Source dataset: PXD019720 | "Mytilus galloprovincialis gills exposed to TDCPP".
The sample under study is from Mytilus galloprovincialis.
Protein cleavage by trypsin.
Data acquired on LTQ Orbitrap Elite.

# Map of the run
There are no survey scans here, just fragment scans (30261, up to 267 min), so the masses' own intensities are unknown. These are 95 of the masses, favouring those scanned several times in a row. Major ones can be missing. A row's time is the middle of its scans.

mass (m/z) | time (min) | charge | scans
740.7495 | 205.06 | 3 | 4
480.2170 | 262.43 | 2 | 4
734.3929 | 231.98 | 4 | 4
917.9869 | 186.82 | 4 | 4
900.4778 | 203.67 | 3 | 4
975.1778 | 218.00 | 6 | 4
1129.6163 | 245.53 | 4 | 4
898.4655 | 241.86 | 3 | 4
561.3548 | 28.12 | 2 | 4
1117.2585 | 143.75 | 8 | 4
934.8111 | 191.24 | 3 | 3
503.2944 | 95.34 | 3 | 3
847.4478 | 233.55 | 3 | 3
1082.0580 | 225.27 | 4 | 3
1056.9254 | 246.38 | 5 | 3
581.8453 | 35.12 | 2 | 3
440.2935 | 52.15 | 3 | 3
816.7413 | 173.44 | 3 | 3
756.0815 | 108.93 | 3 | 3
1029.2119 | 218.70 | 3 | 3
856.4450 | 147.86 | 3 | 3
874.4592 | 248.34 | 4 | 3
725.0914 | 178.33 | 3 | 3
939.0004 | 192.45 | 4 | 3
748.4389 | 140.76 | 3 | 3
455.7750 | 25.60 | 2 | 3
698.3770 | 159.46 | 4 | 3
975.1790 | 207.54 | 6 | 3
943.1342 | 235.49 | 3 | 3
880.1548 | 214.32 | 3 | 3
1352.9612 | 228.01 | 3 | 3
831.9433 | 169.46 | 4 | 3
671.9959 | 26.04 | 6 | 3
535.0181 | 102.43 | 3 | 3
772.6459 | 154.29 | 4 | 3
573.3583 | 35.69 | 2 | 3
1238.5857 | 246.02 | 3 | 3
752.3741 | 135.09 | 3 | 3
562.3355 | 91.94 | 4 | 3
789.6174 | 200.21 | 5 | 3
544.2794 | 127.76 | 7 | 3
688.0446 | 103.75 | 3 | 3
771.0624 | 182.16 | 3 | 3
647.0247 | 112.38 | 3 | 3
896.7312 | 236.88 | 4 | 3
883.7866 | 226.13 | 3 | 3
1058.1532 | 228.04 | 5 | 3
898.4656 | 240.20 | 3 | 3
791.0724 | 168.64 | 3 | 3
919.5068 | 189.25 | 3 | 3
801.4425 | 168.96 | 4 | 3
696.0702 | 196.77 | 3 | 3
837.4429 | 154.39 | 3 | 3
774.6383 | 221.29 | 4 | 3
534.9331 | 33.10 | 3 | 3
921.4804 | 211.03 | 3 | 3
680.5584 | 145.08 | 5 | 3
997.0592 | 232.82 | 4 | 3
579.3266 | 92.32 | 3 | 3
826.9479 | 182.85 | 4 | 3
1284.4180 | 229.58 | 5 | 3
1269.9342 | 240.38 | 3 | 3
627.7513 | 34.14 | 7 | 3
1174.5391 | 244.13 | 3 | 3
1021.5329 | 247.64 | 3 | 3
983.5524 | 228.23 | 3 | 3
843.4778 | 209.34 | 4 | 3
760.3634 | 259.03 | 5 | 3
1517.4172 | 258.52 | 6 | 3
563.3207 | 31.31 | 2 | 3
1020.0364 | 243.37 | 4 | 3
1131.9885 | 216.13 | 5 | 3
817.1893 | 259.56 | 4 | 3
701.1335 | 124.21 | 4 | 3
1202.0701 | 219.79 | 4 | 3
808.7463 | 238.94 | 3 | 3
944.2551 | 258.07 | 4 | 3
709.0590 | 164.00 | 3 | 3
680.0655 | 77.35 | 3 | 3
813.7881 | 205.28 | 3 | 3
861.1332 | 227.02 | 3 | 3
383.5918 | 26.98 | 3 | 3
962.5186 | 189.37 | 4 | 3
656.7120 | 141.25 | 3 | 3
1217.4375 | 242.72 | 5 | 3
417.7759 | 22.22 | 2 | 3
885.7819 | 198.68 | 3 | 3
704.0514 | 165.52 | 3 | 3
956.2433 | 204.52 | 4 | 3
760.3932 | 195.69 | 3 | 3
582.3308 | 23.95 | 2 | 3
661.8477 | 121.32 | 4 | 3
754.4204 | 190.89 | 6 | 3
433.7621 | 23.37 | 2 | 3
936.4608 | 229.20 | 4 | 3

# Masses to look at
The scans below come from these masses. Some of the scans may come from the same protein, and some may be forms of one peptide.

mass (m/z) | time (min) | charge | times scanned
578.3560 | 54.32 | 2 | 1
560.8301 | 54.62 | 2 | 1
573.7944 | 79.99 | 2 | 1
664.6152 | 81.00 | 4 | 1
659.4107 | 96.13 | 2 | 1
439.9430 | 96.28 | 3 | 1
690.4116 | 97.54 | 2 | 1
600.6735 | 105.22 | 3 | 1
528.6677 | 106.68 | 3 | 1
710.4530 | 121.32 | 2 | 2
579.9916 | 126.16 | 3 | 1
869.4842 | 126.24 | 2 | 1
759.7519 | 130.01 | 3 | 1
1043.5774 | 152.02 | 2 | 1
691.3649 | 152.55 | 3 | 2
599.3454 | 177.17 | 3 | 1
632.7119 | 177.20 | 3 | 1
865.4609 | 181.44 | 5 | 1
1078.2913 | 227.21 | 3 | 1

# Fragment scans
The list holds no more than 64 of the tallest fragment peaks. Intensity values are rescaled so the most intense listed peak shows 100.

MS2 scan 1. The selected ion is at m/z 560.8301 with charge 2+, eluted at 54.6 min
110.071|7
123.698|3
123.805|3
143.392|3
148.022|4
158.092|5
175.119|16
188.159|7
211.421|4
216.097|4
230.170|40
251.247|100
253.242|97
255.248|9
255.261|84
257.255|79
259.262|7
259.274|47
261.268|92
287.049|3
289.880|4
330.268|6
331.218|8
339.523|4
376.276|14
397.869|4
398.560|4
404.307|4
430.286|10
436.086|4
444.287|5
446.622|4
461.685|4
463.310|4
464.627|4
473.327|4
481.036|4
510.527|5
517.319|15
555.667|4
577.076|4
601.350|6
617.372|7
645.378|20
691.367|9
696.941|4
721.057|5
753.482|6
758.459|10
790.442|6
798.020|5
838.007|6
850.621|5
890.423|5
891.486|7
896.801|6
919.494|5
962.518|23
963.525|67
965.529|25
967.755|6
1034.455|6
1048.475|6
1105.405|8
Best candidate: [TMT6plex]-TVSQLSTR
Probability correct: 80%
From: PRKC apoptosis WT1 regulator protein (MGAL_10B007873, A0A8B6CFW0), if the peptide is right
Ion assignments: 175.12: y1+, 691.37: y6+, 790.44: y7+, 331.22: b1+, 430.29: b2+, 517.32: b3+, 645.38: b4+, 758.46: b5+, 158.09: y1-NH3+, 230.17: tag ion

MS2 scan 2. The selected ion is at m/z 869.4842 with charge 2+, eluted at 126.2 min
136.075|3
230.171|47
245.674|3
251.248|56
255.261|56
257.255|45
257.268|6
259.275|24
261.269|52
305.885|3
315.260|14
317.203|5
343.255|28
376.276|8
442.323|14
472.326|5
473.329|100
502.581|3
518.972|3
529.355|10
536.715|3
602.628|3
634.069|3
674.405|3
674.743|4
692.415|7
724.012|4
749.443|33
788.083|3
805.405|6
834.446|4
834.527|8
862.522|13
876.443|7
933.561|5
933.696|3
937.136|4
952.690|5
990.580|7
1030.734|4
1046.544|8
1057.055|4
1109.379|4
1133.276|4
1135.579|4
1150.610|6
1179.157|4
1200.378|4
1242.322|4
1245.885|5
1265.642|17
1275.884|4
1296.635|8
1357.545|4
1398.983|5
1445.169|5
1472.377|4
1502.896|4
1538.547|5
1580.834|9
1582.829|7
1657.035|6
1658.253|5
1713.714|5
Best candidate: [TMT6plex]-LVSYGIAGC[Carbamidomethyl]DPK[TMT6plex]
Probability correct: 99%
From: Acetyl-CoA acyltransferase 2 (MGAL_10B023465, A0A8B6C5G7)
Ion assignments: 376.28: y1+, 473.33: y2+, 805.41: y5+, 876.44: y6+, 1046.54: y8+, 1296.64: y10+, 343.26: b1+, 442.32: b2+, 529.36: b3+, 692.42: b4+, 749.44: b5+, 862.52: b6+, 933.56: b7+, 990.58: b8+, 1150.61: b9+, 1265.64: b10+, 674.41: b4-H2O+, 315.26: a1+, 834.53: a6+, 136.08: imm Y, 230.17: tag ion

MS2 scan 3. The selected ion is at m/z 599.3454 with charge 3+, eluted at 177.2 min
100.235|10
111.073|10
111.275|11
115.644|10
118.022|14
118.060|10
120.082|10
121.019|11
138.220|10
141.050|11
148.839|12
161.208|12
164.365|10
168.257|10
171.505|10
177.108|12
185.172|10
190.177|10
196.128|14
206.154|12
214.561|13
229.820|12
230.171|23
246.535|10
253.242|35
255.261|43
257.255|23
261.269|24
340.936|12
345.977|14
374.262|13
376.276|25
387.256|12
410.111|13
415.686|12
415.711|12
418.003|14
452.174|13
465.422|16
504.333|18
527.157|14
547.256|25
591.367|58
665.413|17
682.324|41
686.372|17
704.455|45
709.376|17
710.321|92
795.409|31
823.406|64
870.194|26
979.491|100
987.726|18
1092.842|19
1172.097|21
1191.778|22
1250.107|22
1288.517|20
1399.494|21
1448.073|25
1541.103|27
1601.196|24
Best candidate: [TMT6plex]-DDSYLVGILSQK[TMT6plex]
Probability correct: 99%
From: Cytochrome b5 heme-binding domain-containing protein (MGAL_10B077326, A0A8B6BJL7)
Ion assignments: 376.28: y1+, 504.33: y2+, 591.37: y3+, 704.46: y4+, 547.26: b3+, 710.32: b4+, 823.41: b5+, 979.49: b7+, 682.32: a4+, 795.41: a5+, 230.17: tag ion

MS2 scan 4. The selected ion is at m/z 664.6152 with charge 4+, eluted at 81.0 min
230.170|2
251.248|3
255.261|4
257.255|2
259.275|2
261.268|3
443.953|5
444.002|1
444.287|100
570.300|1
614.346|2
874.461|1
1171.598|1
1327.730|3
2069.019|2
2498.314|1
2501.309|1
Best candidate: [TMT6plex]-K[TMT6plex]PLSAGNQMSETK[TMT6plex]EEYR
Probability correct: 60%
From: Uncharacterized protein (MGAL_10B045587, A0A8B6D2K8), if the peptide is right
Ion assignments: 2069.02: y16+, 230.17: tag ion

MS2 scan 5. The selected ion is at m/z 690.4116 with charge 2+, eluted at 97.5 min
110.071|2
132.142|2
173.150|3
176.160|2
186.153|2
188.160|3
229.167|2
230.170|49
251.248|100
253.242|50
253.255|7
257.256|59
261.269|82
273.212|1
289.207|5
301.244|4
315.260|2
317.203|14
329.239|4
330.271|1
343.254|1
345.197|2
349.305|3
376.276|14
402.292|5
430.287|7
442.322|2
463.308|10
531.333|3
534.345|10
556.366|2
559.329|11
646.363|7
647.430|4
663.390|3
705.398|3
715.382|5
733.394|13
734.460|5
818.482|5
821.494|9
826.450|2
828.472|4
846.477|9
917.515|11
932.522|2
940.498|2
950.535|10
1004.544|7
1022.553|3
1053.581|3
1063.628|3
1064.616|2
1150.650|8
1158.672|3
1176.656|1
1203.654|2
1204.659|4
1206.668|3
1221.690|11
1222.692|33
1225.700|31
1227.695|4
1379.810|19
Best candidate: [TMT6plex]-SIESSLASK[TMT6plex]
Probability correct: 99%
From: Collagen, type VI, alpha (MGAL_10B050821, A0A8B6E4D6)
Ion assignments: 376.28: y1+, 463.31: y2+, 534.35: y3+, 647.43: y4+, 734.46: y5+, 821.49: y6+, 950.54: y7+, 1063.63: y8+, 317.20: b1+, 430.29: b2+, 559.33: b3+, 646.36: b4+, 733.39: b5+, 846.48: b6+, 917.52: b7+, 1004.54: b8+, 932.52: y7-H2O+, 715.38: b5-H2O+, 828.47: b6-H2O+, 289.21: a1+, 402.29: a2+, 531.33: a3+, 705.40: a5+, 818.48: a6+, 1379.81: parent+, 230.17: tag ion
Probable second peptide in the scan: [TMT6plex]-VLNYGTEK[TMT6plex]/2 at m/z 691.41, with 442.32: b2+, 556.37: b3+, 663.39: y4+, 826.45: y5+, 940.50: y6+, 1053.58: y7+

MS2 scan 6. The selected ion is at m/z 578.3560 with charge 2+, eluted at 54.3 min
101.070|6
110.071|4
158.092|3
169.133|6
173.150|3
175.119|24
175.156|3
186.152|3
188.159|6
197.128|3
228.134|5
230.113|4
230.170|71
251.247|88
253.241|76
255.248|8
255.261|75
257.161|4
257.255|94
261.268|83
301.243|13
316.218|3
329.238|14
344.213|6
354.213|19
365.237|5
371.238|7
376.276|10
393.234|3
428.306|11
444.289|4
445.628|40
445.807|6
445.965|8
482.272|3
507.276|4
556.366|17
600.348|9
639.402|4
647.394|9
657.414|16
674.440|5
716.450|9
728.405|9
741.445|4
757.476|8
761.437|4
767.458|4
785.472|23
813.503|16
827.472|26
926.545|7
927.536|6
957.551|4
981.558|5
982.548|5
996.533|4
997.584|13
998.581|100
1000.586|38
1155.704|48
Best candidate: [TMT6plex]-VVQTQPVR
Probability correct: 99%
From: Uncharacterized protein (MGAL_10B071559, A0A8B6CUP4)
Ion assignments: 175.12: y1+, 371.24: y3+, 600.35: y5+, 728.41: y6+, 827.47: y7+, 329.24: b1+, 428.31: b2+, 556.37: b3+, 657.41: b4+, 785.47: b5+, 158.09: y1-NH3+, 257.16: y2-NH3+, 354.21: y3-NH3+, 482.27: y4-NH3+, 639.40: b4-H2O+, 767.46: b5-H2O+, 301.24: a1+, 757.48: a5+, 1155.70: parent+, 101.07: imm Q, 230.17: tag ion

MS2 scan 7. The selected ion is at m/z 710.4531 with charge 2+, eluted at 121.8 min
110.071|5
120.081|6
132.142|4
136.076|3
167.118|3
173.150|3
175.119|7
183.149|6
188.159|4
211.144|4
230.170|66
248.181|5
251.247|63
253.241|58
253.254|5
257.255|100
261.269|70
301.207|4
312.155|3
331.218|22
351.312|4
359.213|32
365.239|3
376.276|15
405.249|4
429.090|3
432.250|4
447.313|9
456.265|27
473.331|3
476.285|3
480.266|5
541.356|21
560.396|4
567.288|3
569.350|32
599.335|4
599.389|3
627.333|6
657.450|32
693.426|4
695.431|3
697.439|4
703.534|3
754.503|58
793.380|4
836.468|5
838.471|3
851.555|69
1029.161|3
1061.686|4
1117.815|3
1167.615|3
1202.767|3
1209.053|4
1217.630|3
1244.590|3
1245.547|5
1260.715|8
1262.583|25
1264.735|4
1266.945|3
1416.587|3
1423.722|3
Best candidate: [TMT6plex]-EPLPPPLAK[TMT6plex]
Probability correct: 99%
From: Uncharacterized protein (MGAL_10B045587, A0A8B6D2K8)
Ion assignments: 376.28: y1+, 447.31: y2+, 560.40: y3+, 657.45: y4+, 754.50: y5+, 851.56: y6+, 1061.69: y8+, 359.21: b1+, 456.27: b2+, 569.35: b3+, 331.22: a1+, 541.36: a3+, 405.25: int(PLPP), 476.29: int(PPPLA), 230.17: tag ion

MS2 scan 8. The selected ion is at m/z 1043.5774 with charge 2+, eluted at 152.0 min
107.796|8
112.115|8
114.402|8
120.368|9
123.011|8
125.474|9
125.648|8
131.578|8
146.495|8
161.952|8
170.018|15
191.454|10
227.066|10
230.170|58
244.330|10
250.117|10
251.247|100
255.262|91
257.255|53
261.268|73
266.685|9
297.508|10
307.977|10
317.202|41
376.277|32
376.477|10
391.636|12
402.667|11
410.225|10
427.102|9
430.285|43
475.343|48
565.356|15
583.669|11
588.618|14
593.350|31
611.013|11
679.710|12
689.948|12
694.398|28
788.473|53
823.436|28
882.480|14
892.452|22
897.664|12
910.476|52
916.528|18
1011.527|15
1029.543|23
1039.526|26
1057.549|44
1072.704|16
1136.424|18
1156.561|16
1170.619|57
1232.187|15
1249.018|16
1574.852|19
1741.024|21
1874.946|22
Best candidate: [TMT6plex]-SLYTESFIQPTDVK[TMT6plex]
Probability correct: 99%
From: Uncharacterized protein (MGAL_10B045587, A0A8B6D2K8)
Ion assignments: 376.28: y1+, 475.34: y2+, 788.47: y5+, 916.53: y6+, 317.20: b1+, 430.29: b2+, 593.35: b3+, 694.40: b4+, 823.44: b5+, 910.48: b6+, 1057.55: b7+, 1170.62: b8+, 892.45: b6-H2O+, 1039.53: b7-H2O+, 565.36: a3+, 882.48: a6+, 1029.54: a7+, 230.17: tag ion

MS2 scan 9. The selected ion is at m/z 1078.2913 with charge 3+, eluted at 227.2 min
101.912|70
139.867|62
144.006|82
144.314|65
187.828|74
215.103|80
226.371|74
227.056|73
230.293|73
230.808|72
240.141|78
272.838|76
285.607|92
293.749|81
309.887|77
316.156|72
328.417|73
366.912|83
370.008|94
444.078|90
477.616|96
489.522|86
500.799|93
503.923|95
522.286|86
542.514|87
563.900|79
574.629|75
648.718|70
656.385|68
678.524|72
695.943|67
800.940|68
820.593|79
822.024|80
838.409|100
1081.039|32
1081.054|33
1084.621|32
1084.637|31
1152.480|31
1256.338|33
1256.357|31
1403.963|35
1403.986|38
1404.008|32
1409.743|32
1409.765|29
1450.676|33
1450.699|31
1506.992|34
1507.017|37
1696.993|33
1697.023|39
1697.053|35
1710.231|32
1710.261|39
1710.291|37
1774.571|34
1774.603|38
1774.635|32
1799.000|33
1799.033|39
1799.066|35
Best candidate: not identified

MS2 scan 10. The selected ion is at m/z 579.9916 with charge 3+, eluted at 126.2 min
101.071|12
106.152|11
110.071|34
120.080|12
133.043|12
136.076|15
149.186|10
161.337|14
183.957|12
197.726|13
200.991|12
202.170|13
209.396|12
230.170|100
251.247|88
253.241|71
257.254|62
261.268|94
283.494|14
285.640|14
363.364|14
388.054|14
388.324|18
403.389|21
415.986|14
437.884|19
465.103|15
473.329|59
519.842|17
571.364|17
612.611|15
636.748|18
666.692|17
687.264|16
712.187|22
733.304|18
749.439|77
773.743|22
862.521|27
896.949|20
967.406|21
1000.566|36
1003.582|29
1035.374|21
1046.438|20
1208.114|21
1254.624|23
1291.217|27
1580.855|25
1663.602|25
Same neutral mass as scan 2, in a different charge state and at about the same time. Recurring here: that scan's b5+, b6+ and y2+.
Best candidate: [TMT6plex]-LVSYGIAGC[Carbamidomethyl]DPK[TMT6plex]
Probability correct: 90%
From: Acetyl-CoA acyltransferase 2 (MGAL_10B023465, A0A8B6C5G7)
Ion assignments: 473.33: y2+, 749.44: b5+, 862.52: b6+, 133.04: imm C(cam), 136.08: imm Y, 230.17: tag ion

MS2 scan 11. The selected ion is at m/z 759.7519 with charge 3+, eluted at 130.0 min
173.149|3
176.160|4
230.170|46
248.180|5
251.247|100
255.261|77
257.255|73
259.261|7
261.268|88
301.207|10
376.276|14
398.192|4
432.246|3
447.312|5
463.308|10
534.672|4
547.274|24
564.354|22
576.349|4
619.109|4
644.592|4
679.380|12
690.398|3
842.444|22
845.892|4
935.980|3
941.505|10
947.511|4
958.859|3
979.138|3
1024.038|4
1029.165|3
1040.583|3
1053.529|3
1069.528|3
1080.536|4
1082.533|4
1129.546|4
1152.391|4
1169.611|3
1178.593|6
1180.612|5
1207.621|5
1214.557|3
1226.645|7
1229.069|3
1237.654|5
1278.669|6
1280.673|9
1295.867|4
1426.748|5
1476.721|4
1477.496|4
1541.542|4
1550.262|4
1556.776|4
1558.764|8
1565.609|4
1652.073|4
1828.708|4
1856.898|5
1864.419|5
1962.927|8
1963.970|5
Best candidate: [TMT6plex]-AMDFK[TMT6plex]GEVVYDTSK[TMT6plex]
Probability correct: 99%
From: GDP-L-fucose synthase (MGAL_10B027456, A0A8B6CCQ1)
Ion assignments: 376.28: y1+, 463.31: y2+, 564.35: y3+, 679.38: y4+, 842.44: y5+, 941.51: y6+, 1040.58: y7+, 1169.61: y8+, 1226.65: y9+, 301.21: b1+, 432.25: b2+, 547.27: b3+, 1237.65: b7+, 230.17: tag ion

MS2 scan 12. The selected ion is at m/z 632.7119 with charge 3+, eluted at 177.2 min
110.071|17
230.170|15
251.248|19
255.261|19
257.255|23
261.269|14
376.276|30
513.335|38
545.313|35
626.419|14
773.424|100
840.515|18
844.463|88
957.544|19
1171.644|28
Best candidate: [TMT6plex]-TVDIDAIVDVIHK[TMT6plex]
Probability correct: 99%
From: Phospholipase D3/4 (MGAL_10B074330, A0A8B6CBA6)
Ion assignments: 376.28: y1+, 513.34: y2+, 626.42: y3+, 840.52: y5+, 545.31: b3+, 773.42: b5+, 844.46: b6+, 957.54: b7+, 1171.64: b9+, 110.07: imm H, 230.17: tag ion

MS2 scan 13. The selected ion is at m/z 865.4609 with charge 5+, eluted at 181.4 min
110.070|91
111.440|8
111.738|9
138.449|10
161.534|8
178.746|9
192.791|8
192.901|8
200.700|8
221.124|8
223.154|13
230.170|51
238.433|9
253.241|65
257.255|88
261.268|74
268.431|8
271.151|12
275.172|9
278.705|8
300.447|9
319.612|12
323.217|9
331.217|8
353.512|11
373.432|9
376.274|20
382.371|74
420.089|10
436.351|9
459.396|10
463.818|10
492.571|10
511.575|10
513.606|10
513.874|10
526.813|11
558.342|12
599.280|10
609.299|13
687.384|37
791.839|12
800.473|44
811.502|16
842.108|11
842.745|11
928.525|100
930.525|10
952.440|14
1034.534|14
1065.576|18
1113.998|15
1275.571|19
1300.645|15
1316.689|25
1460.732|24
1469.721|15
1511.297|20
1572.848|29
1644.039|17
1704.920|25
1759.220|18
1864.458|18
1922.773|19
Best candidate: [TMT6plex]-TINELQHHIDVDFTK[TMT6plex]DEIQDWYK[TMT6plex]DFEK[TMT6plex]
Probability correct: 90%
From: Neurocalcin delta (MGAL_10B050608, A0A8B6G7I8)
Ion assignments: 376.27: y1+, 331.22: b1+, 558.34: b3+, 687.38: b4+, 800.47: b5+, 928.53: b6+, 1065.58: b7+, 110.07: imm H, 230.17: tag ion

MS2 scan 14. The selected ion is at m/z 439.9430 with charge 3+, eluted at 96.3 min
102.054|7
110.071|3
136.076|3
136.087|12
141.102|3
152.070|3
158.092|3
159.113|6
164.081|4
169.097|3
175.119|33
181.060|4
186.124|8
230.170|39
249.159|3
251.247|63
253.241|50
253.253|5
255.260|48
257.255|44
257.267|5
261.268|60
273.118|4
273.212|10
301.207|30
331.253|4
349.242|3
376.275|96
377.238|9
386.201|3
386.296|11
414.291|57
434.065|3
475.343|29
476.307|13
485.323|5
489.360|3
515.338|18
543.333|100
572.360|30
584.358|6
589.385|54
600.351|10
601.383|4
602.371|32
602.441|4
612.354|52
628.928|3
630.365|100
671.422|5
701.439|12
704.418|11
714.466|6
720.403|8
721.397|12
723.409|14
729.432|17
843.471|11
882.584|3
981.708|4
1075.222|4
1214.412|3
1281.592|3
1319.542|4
Best candidate: [TMT6plex]-ALESVNVK[TMT6plex]
Probability correct: 99%
From: Large ribosomal subunit protein P1 (MGAL_10B003333, A0A8B6BTE6)
Ion assignments: 376.28: y1+, 475.34: y2+, 589.39: y3+, 301.21: b1+, 414.29: b2+, 543.33: b3+, 630.37: b4+, 729.43: b5+, 843.47: b6+, 572.36: y3-NH3+, 671.42: y4-NH3+, 612.35: b4-H2O+, 273.21: a1+, 386.30: a2+, 515.34: a3+, 602.37: a4+, 701.44: a5+, 102.05: imm E, 230.17: tag ion

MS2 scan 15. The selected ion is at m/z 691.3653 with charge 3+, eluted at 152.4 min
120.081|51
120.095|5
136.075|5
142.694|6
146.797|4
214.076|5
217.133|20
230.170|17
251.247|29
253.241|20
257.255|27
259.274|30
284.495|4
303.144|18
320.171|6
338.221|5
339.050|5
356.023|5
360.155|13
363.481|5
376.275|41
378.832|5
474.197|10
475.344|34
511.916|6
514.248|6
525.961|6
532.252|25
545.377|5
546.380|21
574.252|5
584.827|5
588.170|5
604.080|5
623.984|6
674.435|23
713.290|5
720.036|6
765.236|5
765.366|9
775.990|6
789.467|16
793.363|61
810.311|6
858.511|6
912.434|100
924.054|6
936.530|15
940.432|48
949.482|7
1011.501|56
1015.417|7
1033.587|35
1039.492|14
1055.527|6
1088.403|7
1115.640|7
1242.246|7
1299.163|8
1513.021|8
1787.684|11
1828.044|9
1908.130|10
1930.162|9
Best candidate: YRPDFNFVPFDQAVK[TMT6plex]
Probability correct: 99%
From: GDP-L-fucose synthase (MGAL_10B027456, A0A8B6CCQ1)
Ion assignments: 376.28: y1+, 475.34: y2+, 546.38: y3+, 674.44: y4+, 789.47: y5+, 936.53: y6+, 1033.59: y7+, 320.17: b2+, 532.25: b4+, 793.36: b6+, 940.43: b7+, 1039.49: b8+, 1115.64: y8-NH3+, 303.14: b2-NH3+, 765.37: a6+, 912.43: a7+, 1011.50: a8+, 360.16: int(PDF), 474.20: int(PDFN), 120.08: imm F, 136.08: imm Y, 230.17: tag ion

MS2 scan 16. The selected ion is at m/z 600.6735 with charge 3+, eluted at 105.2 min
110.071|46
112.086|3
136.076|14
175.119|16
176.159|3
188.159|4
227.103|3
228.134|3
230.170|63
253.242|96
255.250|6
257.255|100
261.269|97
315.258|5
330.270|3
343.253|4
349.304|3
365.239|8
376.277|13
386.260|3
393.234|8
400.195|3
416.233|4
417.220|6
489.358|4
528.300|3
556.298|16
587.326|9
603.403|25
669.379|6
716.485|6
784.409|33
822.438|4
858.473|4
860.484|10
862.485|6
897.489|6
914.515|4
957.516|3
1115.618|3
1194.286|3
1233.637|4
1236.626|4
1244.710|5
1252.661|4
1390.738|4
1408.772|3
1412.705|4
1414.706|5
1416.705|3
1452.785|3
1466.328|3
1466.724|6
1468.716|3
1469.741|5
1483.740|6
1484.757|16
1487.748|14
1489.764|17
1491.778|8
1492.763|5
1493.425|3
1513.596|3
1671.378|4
Best candidate: [TMT6plex]-YYLDLK[TMT6plex]ENQR
Probability correct: 99%
From: Uncharacterized protein (MGAL_10B058180, A0A8B6GBU1)
Ion assignments: 175.12: y1+, 417.22: y3+, 1244.71: y8+, 393.23: b1+, 556.30: b2+, 669.38: b3+, 784.41: b4+, 897.49: b5+, 400.20: y3-NH3+, 365.24: a1+, 528.30: a2+, 112.09: imm R-NH3, 136.08: imm Y, 230.17: tag ion

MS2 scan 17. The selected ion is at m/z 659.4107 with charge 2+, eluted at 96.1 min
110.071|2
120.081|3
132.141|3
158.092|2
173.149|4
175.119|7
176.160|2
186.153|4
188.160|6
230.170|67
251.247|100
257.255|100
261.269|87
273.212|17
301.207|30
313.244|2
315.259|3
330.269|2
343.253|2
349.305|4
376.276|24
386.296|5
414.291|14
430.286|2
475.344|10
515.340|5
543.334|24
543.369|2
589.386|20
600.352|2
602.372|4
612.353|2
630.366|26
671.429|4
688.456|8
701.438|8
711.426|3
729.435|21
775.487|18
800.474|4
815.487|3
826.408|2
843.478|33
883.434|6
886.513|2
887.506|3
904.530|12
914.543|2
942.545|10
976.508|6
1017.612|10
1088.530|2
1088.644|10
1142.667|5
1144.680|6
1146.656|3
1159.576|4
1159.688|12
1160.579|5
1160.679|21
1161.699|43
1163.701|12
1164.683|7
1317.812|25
The same neutral mass as scan 14, in a different charge state and at about the same time. Recurring here: scan 14's b2+, b3+, b4+, b5+, b6+, y1+, y2+ and y3+.
Best candidate: [TMT6plex]-ALESVNVK[TMT6plex]
Probability correct: 99%
From: Large ribosomal subunit protein P1 (MGAL_10B003333, A0A8B6BTE6)
Ion assignments: 376.28: y1+, 475.34: y2+, 589.39: y3+, 688.46: y4+, 775.49: y5+, 904.53: y6+, 1017.61: y7+, 301.21: b1+, 414.29: b2+, 543.33: b3+, 630.37: b4+, 729.44: b5+, 843.48: b6+, 942.55: b7+, 671.43: y4-NH3+, 886.51: y6-H2O+, 887.51: y6-NH3+, 612.35: b4-H2O+, 711.43: b5-H2O+, 273.21: a1+, 386.30: a2+, 515.34: a3+, 602.37: a4+, 701.44: a5+, 815.49: a6+, 1317.81: parent+, 230.17: tag ion

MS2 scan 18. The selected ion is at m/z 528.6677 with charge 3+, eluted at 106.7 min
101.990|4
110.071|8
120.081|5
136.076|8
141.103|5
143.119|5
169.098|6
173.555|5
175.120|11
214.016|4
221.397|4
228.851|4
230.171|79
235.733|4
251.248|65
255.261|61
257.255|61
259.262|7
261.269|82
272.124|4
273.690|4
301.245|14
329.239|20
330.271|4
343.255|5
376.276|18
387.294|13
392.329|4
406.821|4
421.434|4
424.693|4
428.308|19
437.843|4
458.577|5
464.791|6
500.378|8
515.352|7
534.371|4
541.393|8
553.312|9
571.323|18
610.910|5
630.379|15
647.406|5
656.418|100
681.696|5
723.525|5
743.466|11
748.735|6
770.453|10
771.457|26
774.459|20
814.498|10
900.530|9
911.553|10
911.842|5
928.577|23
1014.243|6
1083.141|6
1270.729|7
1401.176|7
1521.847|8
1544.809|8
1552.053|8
Best candidate: [TMT6plex]-VVLDPALDRK[TMT6plex]
Probability correct: 99%
From: Uncharacterized protein (MGAL_10B085439, A0A8B6H792)
Ion assignments: 376.28: y1+, 647.41: y3+, 928.58: y6+, 464.79: y6++, 329.24: b1+, 428.31: b2+, 541.39: b3+, 656.42: b4+, 515.35: y2-NH3+, 630.38: y3-NH3+, 743.47: y4-NH3+, 814.50: y5-NH3+, 911.55: y6-NH3+, 301.25: a1+, 553.31: int(PALDR), 230.17: tag ion

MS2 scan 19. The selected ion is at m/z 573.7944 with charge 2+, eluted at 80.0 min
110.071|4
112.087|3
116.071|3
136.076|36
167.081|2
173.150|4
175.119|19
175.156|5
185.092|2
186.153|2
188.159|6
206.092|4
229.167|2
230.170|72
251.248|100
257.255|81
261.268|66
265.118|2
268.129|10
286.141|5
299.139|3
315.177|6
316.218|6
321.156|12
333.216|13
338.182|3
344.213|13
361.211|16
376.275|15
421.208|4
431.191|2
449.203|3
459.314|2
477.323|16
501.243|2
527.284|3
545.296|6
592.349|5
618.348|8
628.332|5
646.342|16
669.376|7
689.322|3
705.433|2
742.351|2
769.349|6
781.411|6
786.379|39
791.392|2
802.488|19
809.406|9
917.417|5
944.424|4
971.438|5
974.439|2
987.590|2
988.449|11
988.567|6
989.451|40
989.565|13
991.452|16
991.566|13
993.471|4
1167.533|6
Best candidate: [TMT6plex]-MPSTYYR
Probability correct: 99%
From: Heterogeneous nuclear ribonucleoprotein K (MGAL_10B008791, A0A8B6C9W7)
Ion assignments: 175.12: y1+, 338.18: y2+, 501.24: y3+, 689.32: y5+, 786.38: y6+, 361.21: b1+, 545.30: b3+, 646.34: b4+, 809.41: b5+, 321.16: y2-NH3+, 769.35: y6-NH3+, 527.28: b3-H2O+, 628.33: b4-H2O+, 791.39: b5-H2O+, 333.22: a1+, 618.35: a4+, 781.41: a5+, 268.13: int(PST-H2O), 286.14: int(PST), 449.20: int(PSTY), 112.09: imm R-NH3, 136.08: imm Y, 230.17: tag ion

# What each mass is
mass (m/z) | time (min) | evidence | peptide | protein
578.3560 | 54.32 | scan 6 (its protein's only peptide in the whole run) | [TMT6plex]-VVQTQPVR | Uncharacterized protein (A0A8B6CUP4) (rests on one peptide)
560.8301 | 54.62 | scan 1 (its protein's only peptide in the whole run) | [TMT6plex]-TVSQLSTR (uncertain) | PRKC apoptosis WT1 regulator protein (A0A8B6CFW0), if the peptide is right (rests on one peptide)
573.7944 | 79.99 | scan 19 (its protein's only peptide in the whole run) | [TMT6plex]-MPSTYYR | Heterogeneous nuclear ribonucleoprotein K (A0A8B6C9W7) (rests on one peptide)
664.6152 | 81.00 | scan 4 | [TMT6plex]-K[TMT6plex]PLSAGNQMSETK[TMT6plex]EEYR (uncertain) | Uncharacterized protein (A0A8B6D2K8), if the peptide is right
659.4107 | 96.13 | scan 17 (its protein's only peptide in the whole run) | [TMT6plex]-ALESVNVK[TMT6plex] | Large ribosomal subunit protein P1 (A0A8B6BTE6) (rests on one peptide)
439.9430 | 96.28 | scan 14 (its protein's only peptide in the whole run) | [TMT6plex]-ALESVNVK[TMT6plex] | Large ribosomal subunit protein P1 (A0A8B6BTE6) (rests on one peptide)
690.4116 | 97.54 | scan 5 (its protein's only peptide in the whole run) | [TMT6plex]-SIESSLASK[TMT6plex] | Collagen, type VI, alpha (A0A8B6E4D6) (rests on one peptide)
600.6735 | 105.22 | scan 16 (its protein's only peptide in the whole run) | [TMT6plex]-YYLDLK[TMT6plex]ENQR | Uncharacterized protein (A0A8B6GBU1) (rests on one peptide)
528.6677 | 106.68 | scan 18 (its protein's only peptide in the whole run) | [TMT6plex]-VVLDPALDRK[TMT6plex] | Uncharacterized protein (A0A8B6H792) (rests on one peptide)
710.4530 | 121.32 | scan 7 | [TMT6plex]-EPLPPPLAK[TMT6plex] | Uncharacterized protein (A0A8B6D2K8)
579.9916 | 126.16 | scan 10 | [TMT6plex]-LVSYGIAGC[Carbamidomethyl]DPK[TMT6plex] | Acetyl-CoA acyltransferase 2 (A0A8B6C5G7)
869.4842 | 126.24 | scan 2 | [TMT6plex]-LVSYGIAGC[Carbamidomethyl]DPK[TMT6plex] | Acetyl-CoA acyltransferase 2 (A0A8B6C5G7)
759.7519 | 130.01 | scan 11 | [TMT6plex]-AMDFK[TMT6plex]GEVVYDTSK[TMT6plex] | GDP-L-fucose synthase (A0A8B6CCQ1)
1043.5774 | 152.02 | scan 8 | [TMT6plex]-SLYTESFIQPTDVK[TMT6plex] | Uncharacterized protein (A0A8B6D2K8)
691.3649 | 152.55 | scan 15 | YRPDFNFVPFDQAVK[TMT6plex] | GDP-L-fucose synthase (A0A8B6CCQ1)
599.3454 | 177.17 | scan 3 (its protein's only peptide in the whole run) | [TMT6plex]-DDSYLVGILSQK[TMT6plex] | Cytochrome b5 heme-binding domain-containing protein (A0A8B6BJL7) (rests on one peptide)
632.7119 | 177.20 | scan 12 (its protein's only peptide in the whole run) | [TMT6plex]-TVDIDAIVDVIHK[TMT6plex] | Phospholipase D3/4 (A0A8B6CBA6) (rests on one peptide)
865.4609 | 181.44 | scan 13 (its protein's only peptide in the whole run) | [TMT6plex]-TINELQHHIDVDFTK[TMT6plex]DEIQDWYK[TMT6plex]DFEK[TMT6plex] | Neurocalcin delta (A0A8B6G7I8) (rests on one peptide)
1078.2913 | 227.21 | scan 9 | unknown | -

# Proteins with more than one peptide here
- Scans 7 and 8: 2 peptides of Uncharacterized protein (MGAL_10B045587, A0A8B6D2K8). These scans cover residues 42-50 and 276-289 of its 334 residues. Scan 4 may belong here too.
- Scans 11 and 15: 2 peptides of GDP-L-fucose synthase (MGAL_10B027456, A0A8B6CCQ1). These scans cover residues 259-272 and 289-303 of its 318 residues.